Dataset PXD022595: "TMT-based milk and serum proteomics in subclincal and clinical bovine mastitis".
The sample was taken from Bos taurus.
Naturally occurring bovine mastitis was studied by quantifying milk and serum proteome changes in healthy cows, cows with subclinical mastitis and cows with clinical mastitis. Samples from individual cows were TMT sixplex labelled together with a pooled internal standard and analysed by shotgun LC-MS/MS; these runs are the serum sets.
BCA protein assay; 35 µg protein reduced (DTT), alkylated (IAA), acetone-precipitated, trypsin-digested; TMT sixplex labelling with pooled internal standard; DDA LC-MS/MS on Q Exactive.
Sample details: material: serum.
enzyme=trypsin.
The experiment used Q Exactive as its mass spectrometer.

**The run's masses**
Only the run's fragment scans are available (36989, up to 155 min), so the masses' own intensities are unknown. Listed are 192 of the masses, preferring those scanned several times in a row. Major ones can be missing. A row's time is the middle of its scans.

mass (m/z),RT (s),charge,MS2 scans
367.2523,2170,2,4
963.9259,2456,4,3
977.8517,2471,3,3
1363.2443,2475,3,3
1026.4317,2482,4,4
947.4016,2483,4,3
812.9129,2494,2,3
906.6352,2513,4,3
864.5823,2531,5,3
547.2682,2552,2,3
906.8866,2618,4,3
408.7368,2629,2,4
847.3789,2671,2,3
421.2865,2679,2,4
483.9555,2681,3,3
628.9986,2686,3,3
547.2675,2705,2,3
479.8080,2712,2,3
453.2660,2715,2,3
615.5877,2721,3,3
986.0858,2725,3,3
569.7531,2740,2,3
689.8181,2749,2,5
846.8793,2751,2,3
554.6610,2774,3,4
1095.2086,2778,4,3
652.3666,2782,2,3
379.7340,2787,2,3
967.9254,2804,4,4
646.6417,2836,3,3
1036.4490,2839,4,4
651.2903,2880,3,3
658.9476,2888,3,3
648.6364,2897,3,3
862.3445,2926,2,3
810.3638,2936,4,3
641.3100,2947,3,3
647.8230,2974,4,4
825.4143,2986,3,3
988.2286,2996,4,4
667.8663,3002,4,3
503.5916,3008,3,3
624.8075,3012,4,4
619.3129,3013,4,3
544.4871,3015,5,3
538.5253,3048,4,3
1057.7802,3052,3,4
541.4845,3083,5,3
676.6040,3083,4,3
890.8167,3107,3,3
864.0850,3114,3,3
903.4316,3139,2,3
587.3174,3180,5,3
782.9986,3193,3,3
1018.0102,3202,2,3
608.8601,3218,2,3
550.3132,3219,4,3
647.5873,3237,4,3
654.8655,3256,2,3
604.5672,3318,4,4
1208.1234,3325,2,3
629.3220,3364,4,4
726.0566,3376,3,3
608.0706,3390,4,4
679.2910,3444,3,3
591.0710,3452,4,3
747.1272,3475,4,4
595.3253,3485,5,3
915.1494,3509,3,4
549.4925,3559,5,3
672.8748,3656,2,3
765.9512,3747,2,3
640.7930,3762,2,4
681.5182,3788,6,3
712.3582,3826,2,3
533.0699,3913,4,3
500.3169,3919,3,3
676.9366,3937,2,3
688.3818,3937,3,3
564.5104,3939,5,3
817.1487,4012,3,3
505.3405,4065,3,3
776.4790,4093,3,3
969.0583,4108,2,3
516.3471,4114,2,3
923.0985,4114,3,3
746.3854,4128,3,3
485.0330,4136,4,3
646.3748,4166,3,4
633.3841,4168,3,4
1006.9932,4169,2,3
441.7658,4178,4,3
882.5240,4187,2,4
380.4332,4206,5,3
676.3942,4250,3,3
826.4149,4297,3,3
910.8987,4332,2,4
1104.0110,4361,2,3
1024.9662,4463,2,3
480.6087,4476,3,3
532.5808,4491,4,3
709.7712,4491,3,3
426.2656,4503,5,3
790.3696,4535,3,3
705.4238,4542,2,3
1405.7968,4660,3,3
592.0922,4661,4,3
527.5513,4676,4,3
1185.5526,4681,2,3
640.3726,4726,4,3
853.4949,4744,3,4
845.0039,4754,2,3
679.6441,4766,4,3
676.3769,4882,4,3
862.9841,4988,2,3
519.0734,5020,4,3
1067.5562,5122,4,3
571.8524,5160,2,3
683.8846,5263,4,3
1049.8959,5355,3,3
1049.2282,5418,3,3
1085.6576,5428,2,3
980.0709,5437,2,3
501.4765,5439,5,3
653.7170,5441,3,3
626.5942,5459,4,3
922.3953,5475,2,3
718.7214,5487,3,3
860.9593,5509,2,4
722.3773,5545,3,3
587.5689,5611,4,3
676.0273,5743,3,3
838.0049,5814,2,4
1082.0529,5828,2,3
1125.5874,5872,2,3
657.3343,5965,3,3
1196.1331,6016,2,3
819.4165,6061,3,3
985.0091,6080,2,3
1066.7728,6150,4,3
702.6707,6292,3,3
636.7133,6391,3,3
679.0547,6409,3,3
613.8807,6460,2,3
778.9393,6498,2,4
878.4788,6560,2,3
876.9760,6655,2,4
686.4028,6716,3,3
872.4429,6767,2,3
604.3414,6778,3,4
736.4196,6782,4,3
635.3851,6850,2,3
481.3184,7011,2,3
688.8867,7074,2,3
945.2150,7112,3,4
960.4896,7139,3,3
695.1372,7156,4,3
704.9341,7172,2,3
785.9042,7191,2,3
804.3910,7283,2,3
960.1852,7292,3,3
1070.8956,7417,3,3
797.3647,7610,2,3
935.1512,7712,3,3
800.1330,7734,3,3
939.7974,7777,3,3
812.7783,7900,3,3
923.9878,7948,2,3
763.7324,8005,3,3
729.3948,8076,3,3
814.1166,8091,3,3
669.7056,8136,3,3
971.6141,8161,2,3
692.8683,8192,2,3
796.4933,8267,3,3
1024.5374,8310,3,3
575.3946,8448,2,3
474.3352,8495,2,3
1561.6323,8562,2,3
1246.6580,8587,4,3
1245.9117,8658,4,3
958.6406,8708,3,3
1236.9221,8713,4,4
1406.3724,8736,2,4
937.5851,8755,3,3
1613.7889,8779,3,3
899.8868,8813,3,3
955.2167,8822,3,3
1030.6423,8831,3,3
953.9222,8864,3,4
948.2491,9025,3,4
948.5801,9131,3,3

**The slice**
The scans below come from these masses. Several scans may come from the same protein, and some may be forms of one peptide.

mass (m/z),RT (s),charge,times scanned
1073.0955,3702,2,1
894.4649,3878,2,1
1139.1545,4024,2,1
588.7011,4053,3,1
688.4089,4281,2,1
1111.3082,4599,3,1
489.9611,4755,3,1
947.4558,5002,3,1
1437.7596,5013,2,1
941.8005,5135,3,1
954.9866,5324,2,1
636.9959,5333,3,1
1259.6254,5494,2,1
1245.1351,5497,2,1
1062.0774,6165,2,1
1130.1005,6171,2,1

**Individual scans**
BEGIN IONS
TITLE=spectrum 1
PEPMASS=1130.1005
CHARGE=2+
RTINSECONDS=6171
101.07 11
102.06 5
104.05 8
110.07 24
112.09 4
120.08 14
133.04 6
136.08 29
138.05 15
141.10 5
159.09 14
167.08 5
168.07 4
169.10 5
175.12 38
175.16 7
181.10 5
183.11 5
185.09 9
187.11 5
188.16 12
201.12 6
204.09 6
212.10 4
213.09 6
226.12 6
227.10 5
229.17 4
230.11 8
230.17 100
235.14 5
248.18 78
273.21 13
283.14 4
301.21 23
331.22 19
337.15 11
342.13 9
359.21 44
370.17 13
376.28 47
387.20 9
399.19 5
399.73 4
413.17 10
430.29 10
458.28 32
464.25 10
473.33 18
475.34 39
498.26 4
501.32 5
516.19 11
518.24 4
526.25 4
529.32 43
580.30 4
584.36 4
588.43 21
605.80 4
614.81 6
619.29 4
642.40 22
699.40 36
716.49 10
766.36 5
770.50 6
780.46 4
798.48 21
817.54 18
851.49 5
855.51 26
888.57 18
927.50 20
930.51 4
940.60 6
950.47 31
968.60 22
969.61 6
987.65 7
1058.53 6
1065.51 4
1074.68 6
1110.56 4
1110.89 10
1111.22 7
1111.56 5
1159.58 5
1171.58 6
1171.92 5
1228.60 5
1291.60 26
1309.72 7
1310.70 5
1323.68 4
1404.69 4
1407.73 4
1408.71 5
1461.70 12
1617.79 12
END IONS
Peptide call: [TMT6plex]-EVALGVGIPEDAIFTMPDR 0.99
Peak identities: 102.06 is immonium E, 104.05 is immonium M, 112.09 is immonium R-NH3, 120.08 is immonium F, 175.12 is y1, 230.17 is cleaved tag, 331.22 is a1, 342.13 is internal PED, 359.21 is b1, 370.17 is y3-NH3, 387.20 is y3, 413.17 is internal PEDA, 430.29 is a2, 458.28 is b2, 501.32 is a3, 518.24 is y4, 526.25 is internal PEDAI, 529.32 is b3, 619.29 is y5, 642.40 is b4, 766.36 is y6, 855.51 is b7, 940.60 is a8, 950.47 is y8, 968.60 is b8, 1065.51 is y9, 1291.60 is y11, 1309.72 is b11, 1404.69 is y12, 1461.70 is y13, 1617.79 is y15

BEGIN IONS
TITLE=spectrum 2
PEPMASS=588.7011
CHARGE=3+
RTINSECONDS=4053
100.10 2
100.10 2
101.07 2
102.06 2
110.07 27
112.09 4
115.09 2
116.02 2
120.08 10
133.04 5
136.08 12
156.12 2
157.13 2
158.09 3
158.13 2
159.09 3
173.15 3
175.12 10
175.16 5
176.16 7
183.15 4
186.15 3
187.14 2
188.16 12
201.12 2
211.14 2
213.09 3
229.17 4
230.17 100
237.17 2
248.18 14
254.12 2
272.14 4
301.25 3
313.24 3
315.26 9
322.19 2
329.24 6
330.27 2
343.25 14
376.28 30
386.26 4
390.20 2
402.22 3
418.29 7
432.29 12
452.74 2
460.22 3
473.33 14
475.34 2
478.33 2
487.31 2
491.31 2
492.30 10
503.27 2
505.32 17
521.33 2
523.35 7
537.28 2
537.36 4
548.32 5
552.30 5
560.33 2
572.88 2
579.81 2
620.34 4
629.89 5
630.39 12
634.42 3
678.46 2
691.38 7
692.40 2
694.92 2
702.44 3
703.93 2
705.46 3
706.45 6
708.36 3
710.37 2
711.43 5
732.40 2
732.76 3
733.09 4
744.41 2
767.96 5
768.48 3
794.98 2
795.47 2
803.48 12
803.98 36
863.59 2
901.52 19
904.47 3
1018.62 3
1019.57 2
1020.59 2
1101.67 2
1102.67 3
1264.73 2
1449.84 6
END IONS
Peptide call: [TMT6plex]-LYK[TMT6plex]PLADEK[TMT6plex] 0.99
Peak identities: 102.06 is immonium E, 136.08 is immonium Y, 230.17 is cleaved tag, 315.26 is a1, 343.25 is b1, 376.28 is y1, 432.29 is b3(2+), 478.33 is a2, 487.31 is y2-H2O, 505.32 is y2, 537.36 is b5(2+), 572.88 is b6(2+), 620.34 is y3, 629.89 is y7(2+), 630.39 is b7(2+), 691.38 is y4, 694.92 is b8(2+), 711.43 is y8(2+), 863.59 is b3, 901.52 is y6

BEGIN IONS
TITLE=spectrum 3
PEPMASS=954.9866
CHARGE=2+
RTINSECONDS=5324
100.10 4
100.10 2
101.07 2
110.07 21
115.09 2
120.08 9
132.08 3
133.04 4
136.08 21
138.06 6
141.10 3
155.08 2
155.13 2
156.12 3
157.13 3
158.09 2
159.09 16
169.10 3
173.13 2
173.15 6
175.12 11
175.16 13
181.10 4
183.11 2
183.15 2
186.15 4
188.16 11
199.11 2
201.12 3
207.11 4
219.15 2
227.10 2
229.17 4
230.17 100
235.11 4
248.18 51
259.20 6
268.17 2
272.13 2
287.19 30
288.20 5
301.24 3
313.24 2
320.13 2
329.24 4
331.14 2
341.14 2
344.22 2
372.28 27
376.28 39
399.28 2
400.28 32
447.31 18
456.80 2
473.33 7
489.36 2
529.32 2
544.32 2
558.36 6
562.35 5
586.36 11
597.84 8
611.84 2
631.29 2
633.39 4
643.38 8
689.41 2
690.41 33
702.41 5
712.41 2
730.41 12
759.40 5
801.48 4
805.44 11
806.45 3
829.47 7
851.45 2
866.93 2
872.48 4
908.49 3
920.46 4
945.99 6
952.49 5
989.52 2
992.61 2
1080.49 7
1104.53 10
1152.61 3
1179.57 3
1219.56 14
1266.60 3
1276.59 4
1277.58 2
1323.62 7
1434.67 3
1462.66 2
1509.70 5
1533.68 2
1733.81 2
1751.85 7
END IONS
Peptide call: [TMT6plex]-GIWGSVC[Carbamidomethyl]DDGWAK[TMT6plex] 0.99
Peak identities: 133.04 is immonium C(cam), 159.09 is immonium W, 230.17 is cleaved tag, 259.20 is a1, 287.19 is b1, 331.14 is internal WGS, 372.28 is a2, 376.28 is y1, 400.28 is b2, 447.31 is y2, 558.36 is a3, 586.36 is b3, 633.39 is y3, 643.38 is b4, 690.41 is y4, 702.41 is a5, 730.41 is b5, 801.48 is a6, 805.44 is y5, 829.47 is b6, 920.46 is y6, 945.99 is p-H2O(2+), 989.52 is b7, 1080.49 is y7, 1104.53 is b8, 1179.57 is y8, 1219.56 is b9, 1266.60 is y9, 1276.59 is b10, 1323.62 is y10, 1434.67 is a11, 1462.66 is b11, 1509.70 is y11

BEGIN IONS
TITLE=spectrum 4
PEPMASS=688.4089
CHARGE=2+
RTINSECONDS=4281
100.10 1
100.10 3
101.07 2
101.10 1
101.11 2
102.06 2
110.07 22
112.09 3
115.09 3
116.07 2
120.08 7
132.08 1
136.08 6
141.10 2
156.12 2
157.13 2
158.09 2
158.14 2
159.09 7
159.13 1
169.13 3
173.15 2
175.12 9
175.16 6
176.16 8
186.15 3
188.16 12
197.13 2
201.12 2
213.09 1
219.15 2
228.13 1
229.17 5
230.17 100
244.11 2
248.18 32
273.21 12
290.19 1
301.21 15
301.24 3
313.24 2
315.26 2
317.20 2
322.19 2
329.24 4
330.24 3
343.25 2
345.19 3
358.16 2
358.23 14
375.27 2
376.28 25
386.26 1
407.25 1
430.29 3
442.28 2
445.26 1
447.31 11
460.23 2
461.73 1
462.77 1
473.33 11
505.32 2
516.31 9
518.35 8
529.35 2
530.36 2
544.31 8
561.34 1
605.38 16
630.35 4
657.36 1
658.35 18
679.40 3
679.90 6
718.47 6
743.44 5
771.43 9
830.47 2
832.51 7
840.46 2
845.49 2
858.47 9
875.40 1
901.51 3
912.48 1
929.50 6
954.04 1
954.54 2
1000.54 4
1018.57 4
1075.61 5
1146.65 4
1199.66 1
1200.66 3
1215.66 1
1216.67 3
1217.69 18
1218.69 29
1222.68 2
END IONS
Peptide call: [TMT6plex]-AGWNLSAAK[TMT6plex] 0.99
Peak identities: 159.09 is immonium W, 230.17 is cleaved tag, 273.21 is a1, 301.21 is b1, 330.24 is a2, 358.23 is b2, 376.28 is y1, 430.29 is y2-NH3, 447.31 is y2, 516.31 is a3, 518.35 is y3, 544.31 is b3, 605.38 is y4, 630.35 is a4, 658.35 is b4, 679.40 is p-H2O(2+), 679.90 is p-NH3(2+), 718.47 is y5, 743.44 is a5, 771.43 is b5, 830.47 is a6, 832.51 is y6, 840.46 is b6-H2O, 858.47 is b6, 901.51 is a7, 912.48 is b7-NH3, 929.50 is b7, 1000.54 is b8, 1075.61 is y8

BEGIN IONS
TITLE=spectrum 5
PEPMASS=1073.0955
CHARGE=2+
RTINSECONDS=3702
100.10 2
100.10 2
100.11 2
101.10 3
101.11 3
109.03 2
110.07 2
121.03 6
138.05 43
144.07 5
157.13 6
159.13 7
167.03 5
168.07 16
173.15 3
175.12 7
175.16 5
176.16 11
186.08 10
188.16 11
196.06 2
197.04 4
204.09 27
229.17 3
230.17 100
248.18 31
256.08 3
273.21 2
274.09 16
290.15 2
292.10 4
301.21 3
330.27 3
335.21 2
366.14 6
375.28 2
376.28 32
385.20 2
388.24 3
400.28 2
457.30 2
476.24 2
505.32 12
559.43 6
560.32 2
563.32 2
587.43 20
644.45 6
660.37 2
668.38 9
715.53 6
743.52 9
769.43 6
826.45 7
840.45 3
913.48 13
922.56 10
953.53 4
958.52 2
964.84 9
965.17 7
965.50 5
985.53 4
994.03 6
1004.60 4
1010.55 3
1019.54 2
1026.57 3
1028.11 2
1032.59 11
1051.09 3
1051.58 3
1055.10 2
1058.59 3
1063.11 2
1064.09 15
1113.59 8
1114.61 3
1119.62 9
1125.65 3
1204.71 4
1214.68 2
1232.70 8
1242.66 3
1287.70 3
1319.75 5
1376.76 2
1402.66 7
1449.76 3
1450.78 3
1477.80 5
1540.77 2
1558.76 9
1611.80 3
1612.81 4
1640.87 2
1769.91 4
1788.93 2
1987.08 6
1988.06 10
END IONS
Peptide call: [TMT6plex]-K[TMT6plex]GVC[Carbamidomethyl]ESISGTYEK[TMT6plex] 0.99
Peak identities: 230.17 is cleaved tag, 376.28 is y1, 505.32 is y2, 559.43 is a1, 560.32 is b6(2+), 587.43 is b1, 644.45 is b2, 660.37 is b8(2+), 668.38 is y3, 715.53 is a3, 743.52 is b3, 769.43 is y4, 826.45 is y5, 913.48 is y6, 1026.57 is y7, 1032.59 is b5, 1064.09 is p-H2O(2+), 1113.59 is y8, 1119.62 is b6, 1204.71 is a7, 1214.68 is b7-H2O, 1232.70 is b7, 1242.66 is y9, 1319.75 is b8, 1376.76 is b9, 1402.66 is y10, 1477.80 is b10, 1540.77 is y12-H2O, 1558.76 is y12, 1640.87 is b11, 1769.91 is b12

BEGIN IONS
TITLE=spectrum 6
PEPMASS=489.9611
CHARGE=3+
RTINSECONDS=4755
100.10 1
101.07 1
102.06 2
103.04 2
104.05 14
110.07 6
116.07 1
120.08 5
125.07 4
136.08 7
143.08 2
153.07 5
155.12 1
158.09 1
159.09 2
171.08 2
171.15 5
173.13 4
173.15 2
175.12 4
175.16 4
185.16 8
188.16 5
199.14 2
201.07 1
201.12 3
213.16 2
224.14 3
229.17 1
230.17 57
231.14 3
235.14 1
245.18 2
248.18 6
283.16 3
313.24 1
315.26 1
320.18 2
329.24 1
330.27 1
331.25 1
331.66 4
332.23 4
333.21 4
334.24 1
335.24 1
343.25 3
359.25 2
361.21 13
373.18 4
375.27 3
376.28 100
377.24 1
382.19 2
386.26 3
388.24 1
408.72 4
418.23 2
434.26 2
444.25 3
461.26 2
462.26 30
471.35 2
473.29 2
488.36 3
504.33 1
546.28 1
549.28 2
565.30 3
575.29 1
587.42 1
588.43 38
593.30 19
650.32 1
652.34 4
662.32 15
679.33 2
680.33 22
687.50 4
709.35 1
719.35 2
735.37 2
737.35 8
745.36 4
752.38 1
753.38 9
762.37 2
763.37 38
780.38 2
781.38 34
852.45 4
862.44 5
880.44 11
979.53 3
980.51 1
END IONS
Peptide call: [TMT6plex]-MTMSTVVLK[TMT6plex] 0.99
Peak identities: 104.05 is immonium M, 171.15 is internal VV-CO, 173.13 is internal TV-CO, 185.16 is internal VL-CO, 199.14 is internal VV, 201.12 is internal TV, 213.16 is internal VL, 230.17 is cleaved tag, 245.18 is y2(2+), 359.25 is y1-NH3, 361.21 is b1, 376.28 is y1, 386.26 is y5-NH3(2+), 434.26 is a2, 444.25 is b2-H2O, 462.26 is b2, 471.35 is y2-H2O, 565.30 is a3, 575.29 is b3-H2O, 588.43 is y3, 593.30 is b3, 652.34 is a4, 662.32 is b4-H2O, 680.33 is b4, 687.50 is y4, 753.38 is a5, 763.37 is b5-H2O, 781.38 is b5, 852.45 is a6, 862.44 is b6-H2O, 880.44 is b6

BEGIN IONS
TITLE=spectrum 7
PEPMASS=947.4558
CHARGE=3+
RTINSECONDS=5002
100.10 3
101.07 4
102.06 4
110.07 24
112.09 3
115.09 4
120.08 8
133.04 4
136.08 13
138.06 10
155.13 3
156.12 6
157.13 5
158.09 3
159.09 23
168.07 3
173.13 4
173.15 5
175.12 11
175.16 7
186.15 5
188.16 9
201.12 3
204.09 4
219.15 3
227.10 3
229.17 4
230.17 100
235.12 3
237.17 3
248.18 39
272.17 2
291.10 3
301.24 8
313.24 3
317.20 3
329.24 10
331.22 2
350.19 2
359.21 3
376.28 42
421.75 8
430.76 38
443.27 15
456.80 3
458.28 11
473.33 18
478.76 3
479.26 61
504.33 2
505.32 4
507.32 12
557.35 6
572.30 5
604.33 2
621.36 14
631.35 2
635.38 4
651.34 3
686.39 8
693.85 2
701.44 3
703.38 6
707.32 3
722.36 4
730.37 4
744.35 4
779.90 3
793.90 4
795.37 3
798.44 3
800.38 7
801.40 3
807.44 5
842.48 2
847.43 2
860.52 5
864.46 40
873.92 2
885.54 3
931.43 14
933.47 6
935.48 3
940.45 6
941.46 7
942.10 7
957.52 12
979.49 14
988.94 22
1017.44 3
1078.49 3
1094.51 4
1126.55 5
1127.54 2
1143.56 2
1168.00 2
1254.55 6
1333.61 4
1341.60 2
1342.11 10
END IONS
Peptide call: [TMT6plex]-VEVERN[Deamidated]GEWGTVC[Carbamidomethyl]DNGWNMK[TMT6plex] with an M+1 precursor 0.90
Peak identities: 102.06 is immonium E, 112.09 is immonium R-NH3, 133.04 is immonium C(cam), 159.09 is immonium W, 230.17 is cleaved tag, 301.24 is a1, 329.24 is b1, 376.28 is y1, 421.75 is b5(2+), 458.28 is b2, 479.26 is b6(2+), 507.32 is y2, 557.35 is b3, 572.30 is b8(2+), 604.33 is y3-NH3, 621.36 is y3, 686.39 is b4, 693.85 is b10(2+), 793.90 is b12(2+), 807.44 is y4, 847.43 is y5-NH3, 864.46 is y5, 873.92 is b13(2+), 931.43 is b14(2+), 941.46 is p-NH3(3+), 957.52 is b6, 1126.55 is b8-NH3

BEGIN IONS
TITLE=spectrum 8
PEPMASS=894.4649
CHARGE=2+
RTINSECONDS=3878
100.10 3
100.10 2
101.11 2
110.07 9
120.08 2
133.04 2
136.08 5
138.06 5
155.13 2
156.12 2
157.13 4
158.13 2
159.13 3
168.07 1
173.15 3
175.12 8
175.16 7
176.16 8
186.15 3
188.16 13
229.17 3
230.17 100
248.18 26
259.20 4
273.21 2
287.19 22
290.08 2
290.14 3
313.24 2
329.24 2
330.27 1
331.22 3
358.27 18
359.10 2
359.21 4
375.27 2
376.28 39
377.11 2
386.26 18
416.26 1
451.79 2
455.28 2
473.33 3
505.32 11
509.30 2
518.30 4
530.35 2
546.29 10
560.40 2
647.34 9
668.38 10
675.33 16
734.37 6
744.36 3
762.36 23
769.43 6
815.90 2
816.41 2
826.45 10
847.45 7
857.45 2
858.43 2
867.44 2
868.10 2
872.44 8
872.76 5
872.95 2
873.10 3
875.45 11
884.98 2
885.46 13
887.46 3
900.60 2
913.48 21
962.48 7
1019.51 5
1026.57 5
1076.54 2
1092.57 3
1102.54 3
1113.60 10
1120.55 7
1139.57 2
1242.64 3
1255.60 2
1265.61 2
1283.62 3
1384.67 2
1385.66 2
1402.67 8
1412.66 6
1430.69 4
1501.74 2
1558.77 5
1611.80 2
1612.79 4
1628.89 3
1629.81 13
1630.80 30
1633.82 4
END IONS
Compared with scan 5, this peptide measures about 357.26 Da lighter. The peaks in common include scan 5's y3, y4, y5, y6, y7, y8, y9 and y10. Moved by the same mass: scan 5's b2 to 287.19 (b1 here), b3 to 386.26 (b2 here), b5 to 675.33 (b4 here), b6 to 762.36 (b5 here), b7 to 875.45 (b6 here).
Peptide call: [TMT6plex]-GVC[Carbamidomethyl]ESISGTYEK[TMT6plex] 0.99
Peak identities: 133.04 is immonium C(cam), 136.08 is immonium Y, 230.17 is cleaved tag, 259.20 is a1, 287.19 is b1, 290.08 is internal C[Carbamidomethyl]E, 358.27 is a2, 359.10 is internal C[Carbamidomethyl]ES-H2O, 376.28 is y1, 377.11 is internal C[Carbamidomethyl]ES, 386.26 is b2, 505.32 is y2, 518.30 is a3, 546.29 is b3, 647.34 is a4, 668.38 is y3, 675.33 is b4, 734.37 is a5, 744.36 is b5-H2O, 762.36 is b5, 769.43 is y4, 826.45 is y5, 847.45 is a6, 875.45 is b6, 885.46 is p-H2O(2+), 913.48 is y6, 962.48 is b7, 1019.51 is b8, 1026.57 is y7, 1102.54 is b9-H2O, 1113.60 is y8, 1120.55 is b9, 1242.64 is y9, 1283.62 is b10, 1384.67 is y10-H2O, 1402.67 is y10, 1412.66 is b11, 1501.74 is y11

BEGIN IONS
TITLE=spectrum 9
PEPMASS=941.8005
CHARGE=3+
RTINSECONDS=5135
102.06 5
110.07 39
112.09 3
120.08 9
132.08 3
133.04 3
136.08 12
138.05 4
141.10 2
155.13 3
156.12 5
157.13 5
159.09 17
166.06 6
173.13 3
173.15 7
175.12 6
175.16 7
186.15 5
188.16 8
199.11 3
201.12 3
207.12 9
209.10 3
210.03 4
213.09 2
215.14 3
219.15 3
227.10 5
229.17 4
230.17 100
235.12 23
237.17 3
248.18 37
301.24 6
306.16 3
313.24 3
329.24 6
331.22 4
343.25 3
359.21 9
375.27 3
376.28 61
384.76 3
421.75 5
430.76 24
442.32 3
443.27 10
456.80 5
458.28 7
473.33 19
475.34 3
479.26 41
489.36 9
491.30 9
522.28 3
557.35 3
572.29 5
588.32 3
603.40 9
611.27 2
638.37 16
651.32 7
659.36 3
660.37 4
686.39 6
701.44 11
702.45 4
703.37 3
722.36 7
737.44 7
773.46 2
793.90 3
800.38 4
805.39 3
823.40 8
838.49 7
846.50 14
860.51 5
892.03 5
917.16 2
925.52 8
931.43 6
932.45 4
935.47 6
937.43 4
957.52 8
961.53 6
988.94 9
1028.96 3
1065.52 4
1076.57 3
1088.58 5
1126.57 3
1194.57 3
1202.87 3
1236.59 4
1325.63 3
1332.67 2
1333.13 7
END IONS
Peptide call: [TMT6plex]-VEVERN[Deamidated]GEWGTVC[Carbamidomethyl]DDGWNLK[TMT6plex] with an M+1 precursor 0.90
Peak identities: 102.06 is immonium E, 112.09 is immonium R-NH3, 133.04 is immonium C(cam), 159.09 is immonium W, 230.17 is cleaved tag, 301.24 is a1, 329.24 is b1, 376.28 is y1, 421.75 is b5(2+), 458.28 is b2, 479.26 is b6(2+), 489.36 is y2, 557.35 is b3, 572.29 is b8(2+), 603.40 is y3, 686.39 is b4, 793.90 is b12(2+), 846.50 is y5, 931.43 is b14(2+), 935.47 is p-H2O(3+), 957.52 is b6, 961.53 is y6, 988.94 is b15(2+), 1076.57 is y7, 1236.59 is y8

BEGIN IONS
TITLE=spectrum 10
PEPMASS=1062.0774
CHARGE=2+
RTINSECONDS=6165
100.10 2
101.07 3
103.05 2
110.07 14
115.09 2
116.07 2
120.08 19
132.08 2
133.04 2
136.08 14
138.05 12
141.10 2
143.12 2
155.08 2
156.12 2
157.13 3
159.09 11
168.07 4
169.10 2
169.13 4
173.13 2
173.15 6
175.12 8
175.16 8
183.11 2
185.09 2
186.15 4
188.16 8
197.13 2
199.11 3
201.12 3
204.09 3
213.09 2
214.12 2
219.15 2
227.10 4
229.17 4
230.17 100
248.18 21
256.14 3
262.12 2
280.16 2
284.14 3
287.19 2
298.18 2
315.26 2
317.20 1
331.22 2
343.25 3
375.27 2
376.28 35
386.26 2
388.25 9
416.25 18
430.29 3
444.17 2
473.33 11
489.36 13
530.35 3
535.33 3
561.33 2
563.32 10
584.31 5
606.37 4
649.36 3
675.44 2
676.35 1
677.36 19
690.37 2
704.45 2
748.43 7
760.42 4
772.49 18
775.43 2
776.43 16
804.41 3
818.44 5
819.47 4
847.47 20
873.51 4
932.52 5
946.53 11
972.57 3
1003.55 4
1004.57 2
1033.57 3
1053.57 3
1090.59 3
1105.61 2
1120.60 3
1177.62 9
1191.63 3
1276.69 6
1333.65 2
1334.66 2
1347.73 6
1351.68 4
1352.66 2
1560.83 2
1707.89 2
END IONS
Peptide call: [TMT6plex]-WFNVAVGSTC[Carbamidomethyl]PWLK[TMT6plex] 0.99
Peak identities: 120.08 is immonium F, 133.04 is immonium C(cam), 159.09 is immonium W, 214.12 is internal NV, 230.17 is cleaved tag, 256.14 is internal PW-CO, 262.12 is internal FN, 284.14 is internal PW, 376.28 is y1, 388.25 is a1, 416.25 is b1, 444.17 is internal C[Carbamidomethyl]PW, 489.36 is y2, 535.33 is a2, 563.32 is b2, 649.36 is a3, 675.44 is y3, 677.36 is b3, 748.43 is a4, 772.49 is y4, 776.43 is b4, 819.47 is a5, 847.47 is b5, 932.52 is y5, 946.53 is b6, 1003.55 is b7, 1033.57 is y6, 1053.57 is p-NH3(2+), 1090.59 is b8, 1120.60 is y7, 1177.62 is y8, 1191.63 is b9, 1276.69 is y9, 1333.65 is b10-H2O, 1334.66 is b10-H2O isotope, 1347.73 is y10, 1560.83 is y12

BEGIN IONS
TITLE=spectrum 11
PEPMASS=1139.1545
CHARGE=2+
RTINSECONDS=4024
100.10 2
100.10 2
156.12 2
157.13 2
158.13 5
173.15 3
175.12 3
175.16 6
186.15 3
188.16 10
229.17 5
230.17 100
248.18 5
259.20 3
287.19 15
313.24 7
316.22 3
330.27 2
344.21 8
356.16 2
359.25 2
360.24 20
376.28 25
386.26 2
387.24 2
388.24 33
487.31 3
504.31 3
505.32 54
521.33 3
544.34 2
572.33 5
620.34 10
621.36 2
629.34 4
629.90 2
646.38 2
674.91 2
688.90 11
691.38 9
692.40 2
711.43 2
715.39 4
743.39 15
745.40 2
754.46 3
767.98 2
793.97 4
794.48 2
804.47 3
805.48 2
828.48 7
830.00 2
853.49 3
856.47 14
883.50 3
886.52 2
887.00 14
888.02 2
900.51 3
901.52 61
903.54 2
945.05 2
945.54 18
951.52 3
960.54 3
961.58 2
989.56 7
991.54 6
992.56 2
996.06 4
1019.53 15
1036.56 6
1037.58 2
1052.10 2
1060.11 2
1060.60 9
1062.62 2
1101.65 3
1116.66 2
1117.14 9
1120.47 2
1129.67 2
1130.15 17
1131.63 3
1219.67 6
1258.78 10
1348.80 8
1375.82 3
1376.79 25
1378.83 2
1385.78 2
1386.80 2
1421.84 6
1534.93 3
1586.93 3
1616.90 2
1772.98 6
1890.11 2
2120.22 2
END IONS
Against scan 2, this peptide measures about 513.21 Da heavier. The peaks in common include that scan's y1, y2, y3, y4 and y6. Moved by the same mass, divided by the ion's charge: scan 2's b1 to 856.47 (b7 here), b3 to 1376.79 (b9 here), b3(2+) to 688.90 (b9(2+) here), b5(2+) to 793.97 (b11(2+) here), b7(2+) to 887.00 (b13(2+) here).
Peptide call: [TMT6plex]-GTPSGNLYK[TMT6plex]PLADEK[TMT6plex] 0.99
Peak identities: 230.17 is cleaved tag, 259.20 is a1, 287.19 is b1, 356.16 is internal PSGN, 359.25 is y1-NH3, 360.24 is a2, 376.28 is y1, 388.24 is b2, 487.31 is y2-H2O, 505.32 is y2, 521.33 is internal YK[TMT6plex], 572.33 is b4, 620.34 is y3, 629.34 is b5, 688.90 is b9(2+), 691.38 is y4, 715.39 is a6, 743.39 is b6, 793.97 is b11(2+), 804.47 is y5, 828.48 is a7, 853.49 is y11(2+), 856.47 is b7, 883.50 is y6-H2O, 887.00 is b13(2+), 888.02 is y12-H2O(2+), 901.52 is y6, 945.54 is y13(2+), 951.52 is b14(2+), 991.54 is a8, 996.06 is y14(2+), 1019.53 is b8, 1130.15 is p-H2O(2+), 1258.78 is y7, 1348.80 is a9, 1376.79 is b9, 1421.84 is y8, 1534.93 is y9, 1586.93 is b11, 1772.98 is b13

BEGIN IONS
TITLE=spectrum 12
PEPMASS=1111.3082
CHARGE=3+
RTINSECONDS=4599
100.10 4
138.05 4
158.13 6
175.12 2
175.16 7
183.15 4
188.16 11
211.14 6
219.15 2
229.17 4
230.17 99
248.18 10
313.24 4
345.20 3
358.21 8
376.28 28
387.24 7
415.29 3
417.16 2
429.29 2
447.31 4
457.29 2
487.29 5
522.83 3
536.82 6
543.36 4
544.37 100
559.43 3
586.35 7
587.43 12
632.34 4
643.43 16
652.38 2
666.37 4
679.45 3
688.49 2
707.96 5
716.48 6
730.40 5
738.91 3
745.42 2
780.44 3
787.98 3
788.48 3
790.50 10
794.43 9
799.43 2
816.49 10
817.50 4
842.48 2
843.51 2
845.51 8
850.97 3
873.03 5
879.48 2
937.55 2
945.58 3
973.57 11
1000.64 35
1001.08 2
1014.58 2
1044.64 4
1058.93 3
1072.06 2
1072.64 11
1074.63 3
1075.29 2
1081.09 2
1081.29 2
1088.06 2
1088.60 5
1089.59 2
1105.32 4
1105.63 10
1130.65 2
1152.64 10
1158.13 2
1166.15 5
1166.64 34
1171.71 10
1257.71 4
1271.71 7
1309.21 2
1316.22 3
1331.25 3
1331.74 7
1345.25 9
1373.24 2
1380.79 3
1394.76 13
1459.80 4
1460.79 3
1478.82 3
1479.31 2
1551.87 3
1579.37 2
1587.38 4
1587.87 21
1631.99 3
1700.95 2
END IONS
Peptide call: [TMT6plex]-K[TMT6plex]EEQVVC[Carbamidomethyl]QQLGC[Carbamidomethyl]GK[TMT6plex]PIFVPAK[TMT6plex] 0.99
Peak identities: 183.15 is internal PI-CO, 211.14 is internal PI, 230.17 is cleaved tag, 358.21 is internal PIF, 376.28 is y1, 387.24 is y5-NH3(2+), 415.29 is internal GK[TMT6plex], 417.16 is internal C[Carbamidomethyl]QQ, 447.31 is y2, 487.29 is b4(2+), 536.82 is b5(2+), 544.37 is y3, 559.43 is a1, 586.35 is b6(2+), 587.43 is b1, 632.34 is internal GC[Carbamidomethyl]GK[TMT6plex], 643.43 is y4, 666.37 is b7(2+), 679.45 is y8(2+), 707.96 is y9(2+), 730.40 is b8(2+), 787.98 is y10(2+), 788.48 is y10(2+) isotope, 790.50 is y5, 794.43 is b9(2+), 816.49 is y11(2+), 845.51 is b3, 850.97 is b10(2+), 873.03 is y12(2+), 879.48 is b11(2+), 973.57 is b4, 1000.64 is y7, 1001.08 is y14(2+), 1044.64 is a5, 1072.64 is b5, 1081.09 is y15(2+), 1105.63 is p-NH3(3+), 1130.65 is y16(2+), 1158.13 is b14-NH3(2+), 1166.64 is b14(2+), 1171.71 is b6, 1271.71 is b16(2+), 1331.74 is b7, 1345.25 is b17(2+), 1373.24 is y20(2+), 1394.76 is b18(2+), 1459.80 is b8, 1478.82 is b20(2+), 1587.87 is b9, 1631.99 is y11, 1700.95 is b10

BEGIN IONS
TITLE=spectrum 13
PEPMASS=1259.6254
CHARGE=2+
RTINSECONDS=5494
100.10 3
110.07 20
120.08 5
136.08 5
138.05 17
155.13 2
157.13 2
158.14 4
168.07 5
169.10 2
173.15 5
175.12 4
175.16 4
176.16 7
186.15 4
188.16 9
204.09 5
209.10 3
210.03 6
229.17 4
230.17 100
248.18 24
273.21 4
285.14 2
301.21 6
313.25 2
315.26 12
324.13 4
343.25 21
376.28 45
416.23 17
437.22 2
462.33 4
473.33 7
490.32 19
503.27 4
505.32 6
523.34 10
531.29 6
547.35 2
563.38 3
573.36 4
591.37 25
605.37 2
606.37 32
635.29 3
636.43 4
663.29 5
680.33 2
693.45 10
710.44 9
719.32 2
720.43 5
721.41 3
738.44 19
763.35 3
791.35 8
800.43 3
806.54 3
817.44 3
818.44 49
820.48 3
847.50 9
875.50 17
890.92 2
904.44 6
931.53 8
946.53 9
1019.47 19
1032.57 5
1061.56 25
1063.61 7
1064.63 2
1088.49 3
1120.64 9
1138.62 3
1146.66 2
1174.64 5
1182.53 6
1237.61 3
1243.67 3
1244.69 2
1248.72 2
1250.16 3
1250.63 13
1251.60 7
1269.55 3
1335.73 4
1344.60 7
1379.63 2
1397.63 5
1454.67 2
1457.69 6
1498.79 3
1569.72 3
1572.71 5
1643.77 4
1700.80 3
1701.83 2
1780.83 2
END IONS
Peptide call: [TMT6plex]-ADSC[Carbamidomethyl]QLDYSQGPC[Carbamidomethyl]LGLFK[TMT6plex] with an M+1 precursor 0.99
Peak identities: 120.08 is immonium F, 136.08 is immonium Y, 230.17 is cleaved tag, 273.21 is a1, 301.21 is b1, 376.28 is y1, 416.23 is b2, 503.27 is b3, 523.34 is y2, 636.43 is y3, 663.29 is b4, 693.45 is y4, 791.35 is b5, 806.54 is y5, 904.44 is b6, 1019.47 is b7, 1063.61 is y7, 1120.64 is y8, 1182.53 is b8, 1250.63 is p-NH3(2+), 1335.73 is y10, 1397.63 is b10, 1498.79 is y11

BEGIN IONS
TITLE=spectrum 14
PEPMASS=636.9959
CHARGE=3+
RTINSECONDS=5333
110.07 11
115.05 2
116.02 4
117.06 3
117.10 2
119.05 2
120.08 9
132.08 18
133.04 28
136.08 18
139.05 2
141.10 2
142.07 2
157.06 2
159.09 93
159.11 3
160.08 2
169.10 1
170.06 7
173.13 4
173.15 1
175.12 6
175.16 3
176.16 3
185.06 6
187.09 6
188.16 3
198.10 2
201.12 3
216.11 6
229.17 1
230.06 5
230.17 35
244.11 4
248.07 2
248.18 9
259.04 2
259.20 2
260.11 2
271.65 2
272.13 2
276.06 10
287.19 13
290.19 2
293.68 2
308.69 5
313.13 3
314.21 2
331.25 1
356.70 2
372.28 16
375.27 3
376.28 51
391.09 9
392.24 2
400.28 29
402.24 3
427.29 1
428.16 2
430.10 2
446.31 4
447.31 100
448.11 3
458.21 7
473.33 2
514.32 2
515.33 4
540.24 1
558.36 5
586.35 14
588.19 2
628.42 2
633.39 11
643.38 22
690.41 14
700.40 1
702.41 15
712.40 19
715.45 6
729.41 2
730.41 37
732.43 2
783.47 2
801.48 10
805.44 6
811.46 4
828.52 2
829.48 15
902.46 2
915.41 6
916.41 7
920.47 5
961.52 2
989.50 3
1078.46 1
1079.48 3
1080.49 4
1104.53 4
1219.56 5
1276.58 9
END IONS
The same neutral mass as scan 3, at another charge and at about the same time. Recurring here: that scan's b10, y1, y2, y3, y4, y5, y6 and y7.
Peptide call: [TMT6plex]-GIWGSVC[Carbamidomethyl]DDGWAK[TMT6plex] 0.99
Peak identities: 133.04 is immonium C(cam), 159.09 is immonium W, 216.11 is internal WG-CO, 230.17 is cleaved tag, 244.11 is internal WG, 248.07 is internal C[Carbamidomethyl]D-CO, 259.20 is a1, 260.11 is internal VC[Carbamidomethyl], 276.06 is internal C[Carbamidomethyl]D, 287.19 is b1, 308.69 is y3-NH3(2+), 372.28 is a2, 376.28 is y1, 391.09 is internal C[Carbamidomethyl]DD, 400.28 is b2, 447.31 is y2, 448.11 is internal C[Carbamidomethyl]DDG, 558.36 is a3, 586.35 is b3, 633.39 is y3, 643.38 is b4, 690.41 is y4, 702.41 is a5, 712.40 is b5-H2O, 730.41 is b5, 801.48 is a6, 805.44 is y5, 811.46 is b6-H2O, 829.48 is b6, 902.46 is y6-H2O, 920.47 is y6, 961.52 is a7, 989.50 is b7, 1080.49 is y7, 1104.53 is b8, 1219.56 is b9, 1276.58 is b10

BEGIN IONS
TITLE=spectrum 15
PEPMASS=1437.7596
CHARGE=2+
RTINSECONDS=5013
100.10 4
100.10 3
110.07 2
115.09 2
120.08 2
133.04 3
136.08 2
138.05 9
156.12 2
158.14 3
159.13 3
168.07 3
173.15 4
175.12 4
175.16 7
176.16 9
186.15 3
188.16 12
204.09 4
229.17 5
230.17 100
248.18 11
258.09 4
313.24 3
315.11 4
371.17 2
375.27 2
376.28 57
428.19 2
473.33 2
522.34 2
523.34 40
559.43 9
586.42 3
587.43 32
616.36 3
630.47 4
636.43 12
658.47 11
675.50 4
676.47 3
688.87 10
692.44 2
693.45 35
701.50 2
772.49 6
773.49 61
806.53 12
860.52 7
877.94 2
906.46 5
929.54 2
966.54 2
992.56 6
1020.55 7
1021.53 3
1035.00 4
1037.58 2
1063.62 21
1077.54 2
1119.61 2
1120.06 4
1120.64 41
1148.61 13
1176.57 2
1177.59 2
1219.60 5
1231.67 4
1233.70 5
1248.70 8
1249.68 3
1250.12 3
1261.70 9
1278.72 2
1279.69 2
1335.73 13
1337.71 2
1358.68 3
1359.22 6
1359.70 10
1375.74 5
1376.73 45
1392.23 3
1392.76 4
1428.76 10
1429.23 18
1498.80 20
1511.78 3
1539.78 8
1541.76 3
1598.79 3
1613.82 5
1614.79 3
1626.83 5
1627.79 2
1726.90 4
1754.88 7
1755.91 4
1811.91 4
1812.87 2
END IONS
Peptide call: [TMT6plex]-K[TMT6plex]ADSC[Carbamidomethyl]QLDYSQGPC[Carbamidomethyl]LGLFK[TMT6plex] 0.99
Peak identities: 120.08 is immonium F, 133.04 is immonium C(cam), 136.08 is immonium Y, 230.17 is cleaved tag, 258.09 is internal PC[Carbamidomethyl], 315.11 is internal GPC[Carbamidomethyl], 371.17 is internal PC[Carbamidomethyl]L, 376.28 is y1, 428.19 is internal GPC[Carbamidomethyl]L, 523.34 is y2, 559.43 is a1, 587.43 is b1, 630.47 is a2, 636.43 is y3, 658.47 is b2, 693.45 is y4, 773.49 is b3, 806.53 is y5, 860.52 is b4, 877.94 is b11(2+), 906.46 is b12(2+), 992.56 is a5, 1020.55 is b5, 1035.00 is b14(2+), 1063.62 is y7, 1120.06 is b16(2+), 1120.64 is y8, 1148.61 is b6, 1231.67 is y9-NH3, 1233.70 is a7, 1248.70 is y9, 1250.12 is b18(2+), 1261.70 is b7, 1335.73 is y10, 1359.70 is b8-NH3, 1376.73 is b8, 1428.76 is p-H2O(2+), 1429.23 is p-NH3(2+), 1498.80 is y11, 1539.78 is b9, 1613.82 is y12, 1626.83 is b10, 1726.90 is y13, 1754.88 is b11, 1811.91 is b12

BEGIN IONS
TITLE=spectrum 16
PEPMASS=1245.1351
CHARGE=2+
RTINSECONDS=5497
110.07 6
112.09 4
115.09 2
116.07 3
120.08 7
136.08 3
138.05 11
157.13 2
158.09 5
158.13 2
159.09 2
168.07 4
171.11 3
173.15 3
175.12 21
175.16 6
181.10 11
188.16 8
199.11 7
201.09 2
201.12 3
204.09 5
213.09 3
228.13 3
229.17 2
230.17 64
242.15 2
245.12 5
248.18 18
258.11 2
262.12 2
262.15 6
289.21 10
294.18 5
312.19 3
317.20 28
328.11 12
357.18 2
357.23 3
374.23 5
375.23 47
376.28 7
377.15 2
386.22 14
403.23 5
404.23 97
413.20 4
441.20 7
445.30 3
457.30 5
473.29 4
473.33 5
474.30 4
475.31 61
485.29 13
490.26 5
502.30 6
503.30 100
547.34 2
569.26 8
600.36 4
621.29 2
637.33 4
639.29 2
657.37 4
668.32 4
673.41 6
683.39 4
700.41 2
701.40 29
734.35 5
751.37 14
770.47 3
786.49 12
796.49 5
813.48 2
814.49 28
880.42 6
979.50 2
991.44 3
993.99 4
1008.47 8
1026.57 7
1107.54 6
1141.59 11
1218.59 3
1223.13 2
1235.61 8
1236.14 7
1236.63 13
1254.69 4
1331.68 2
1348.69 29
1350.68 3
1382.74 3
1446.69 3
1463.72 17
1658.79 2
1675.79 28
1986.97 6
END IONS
Peptide call: [TMT6plex]-SSVPTLPDDIQVQENFDLSR 0.99
Peak identities: 112.09 is immonium R-NH3, 120.08 is immonium F, 158.09 is y1-NH3, 171.11 is internal PT-CO, 175.12 is y1, 181.10 is internal PT-H2O, 199.11 is internal PT, 201.12 is internal LS, 213.09 is internal PD, 228.13 is internal QV, 230.17 is cleaved tag, 242.15 is internal IQ, 245.12 is y2-NH3, 258.11 is internal QE, 262.12 is internal NF, 262.15 is y2, 289.21 is a1, 294.18 is internal PTL-H2O, 312.19 is internal PTL, 317.20 is b1, 328.11 is internal PDD, 357.18 is internal DIQ, 357.23 is y3-H2O, 375.23 is y3, 377.15 is internal NFD, 386.22 is b2-H2O, 404.23 is b2, 441.20 is internal LPDD, 475.31 is a3, 485.29 is b3-H2O, 490.26 is y4, 503.30 is b3, 569.26 is internal PDDIQ, 600.36 is b4, 637.33 is y5, 639.29 is internal PTLPDD, 668.32 is internal PDDIQV, 673.41 is a5, 683.39 is b5-H2O, 701.40 is b5, 734.35 is y6-NH3, 751.37 is y6, 786.49 is a6, 814.49 is b6, 880.42 is y7, 991.44 is y8-NH3, 993.99 is y17(2+), 1008.47 is y8, 1026.57 is b8, 1107.54 is y9, 1141.59 is b9, 1235.61 is y10, 1236.14 is p-H2O(2+), 1236.63 is p-NH3(2+), 1254.69 is b10, 1348.69 is y11, 1382.74 is b11, 1446.69 is y12-NH3, 1463.72 is y12, 1675.79 is y14, 1986.97 is y17

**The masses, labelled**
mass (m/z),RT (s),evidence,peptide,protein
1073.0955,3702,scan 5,[TMT6plex]-K[TMT6plex]GVC[Carbamidomethyl]ESISGTYEK[TMT6plex],AMBP
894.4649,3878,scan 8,[TMT6plex]-GVC[Carbamidomethyl]ESISGTYEK[TMT6plex],AMBP
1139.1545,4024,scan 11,[TMT6plex]-GTPSGNLYK[TMT6plex]PLADEK[TMT6plex],CD5L
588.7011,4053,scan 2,[TMT6plex]-LYK[TMT6plex]PLADEK[TMT6plex],CD5L
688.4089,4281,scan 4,[TMT6plex]-AGWNLSAAK[TMT6plex],CD5L
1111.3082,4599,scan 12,[TMT6plex]-K[TMT6plex]EEQVVC[Carbamidomethyl]QQLGC[Carbamidomethyl]GK[TMT6plex]PIFVPAK[TMT6plex],CD5L
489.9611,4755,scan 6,[TMT6plex]-MTMSTVVLK[TMT6plex],a variant or close relative of AMBP
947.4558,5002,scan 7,[TMT6plex]-VEVERN[Deamidated]GEWGTVC[Carbamidomethyl]DNGWNMK[TMT6plex] with an M+1 precursor,CD5L
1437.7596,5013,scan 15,[TMT6plex]-K[TMT6plex]ADSC[Carbamidomethyl]QLDYSQGPC[Carbamidomethyl]LGLFK[TMT6plex],AMBP
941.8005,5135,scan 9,[TMT6plex]-VEVERN[Deamidated]GEWGTVC[Carbamidomethyl]DDGWNLK[TMT6plex] with an M+1 precursor,CD5L
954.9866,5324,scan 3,[TMT6plex]-GIWGSVC[Carbamidomethyl]DDGWAK[TMT6plex],CD5L
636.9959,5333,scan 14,[TMT6plex]-GIWGSVC[Carbamidomethyl]DDGWAK[TMT6plex],CD5L
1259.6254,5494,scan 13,[TMT6plex]-ADSC[Carbamidomethyl]QLDYSQGPC[Carbamidomethyl]LGLFK[TMT6plex] with an M+1 precursor,AMBP
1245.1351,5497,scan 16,[TMT6plex]-SSVPTLPDDIQVQENFDLSR,AMBP
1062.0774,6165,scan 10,[TMT6plex]-WFNVAVGSTC[Carbamidomethyl]PWLK[TMT6plex],AMBP
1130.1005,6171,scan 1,[TMT6plex]-EVALGVGIPEDAIFTMPDR,AMBP

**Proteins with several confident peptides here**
- Scans 1, 5, 6, 8, 10, 13, 15 and 16: 8 peptides of Protein AMBP (AMBP, P00978) or of its close relatives.
- Scans 2, 3, 4, 7, 9, 11, 12 and 14: 7 peptides of CD5 molecule like (CD5L, A6QNW7). These scans cover residues 37-56, 72-86, 145-164, 264-272 and 362-395 of its 451 residues.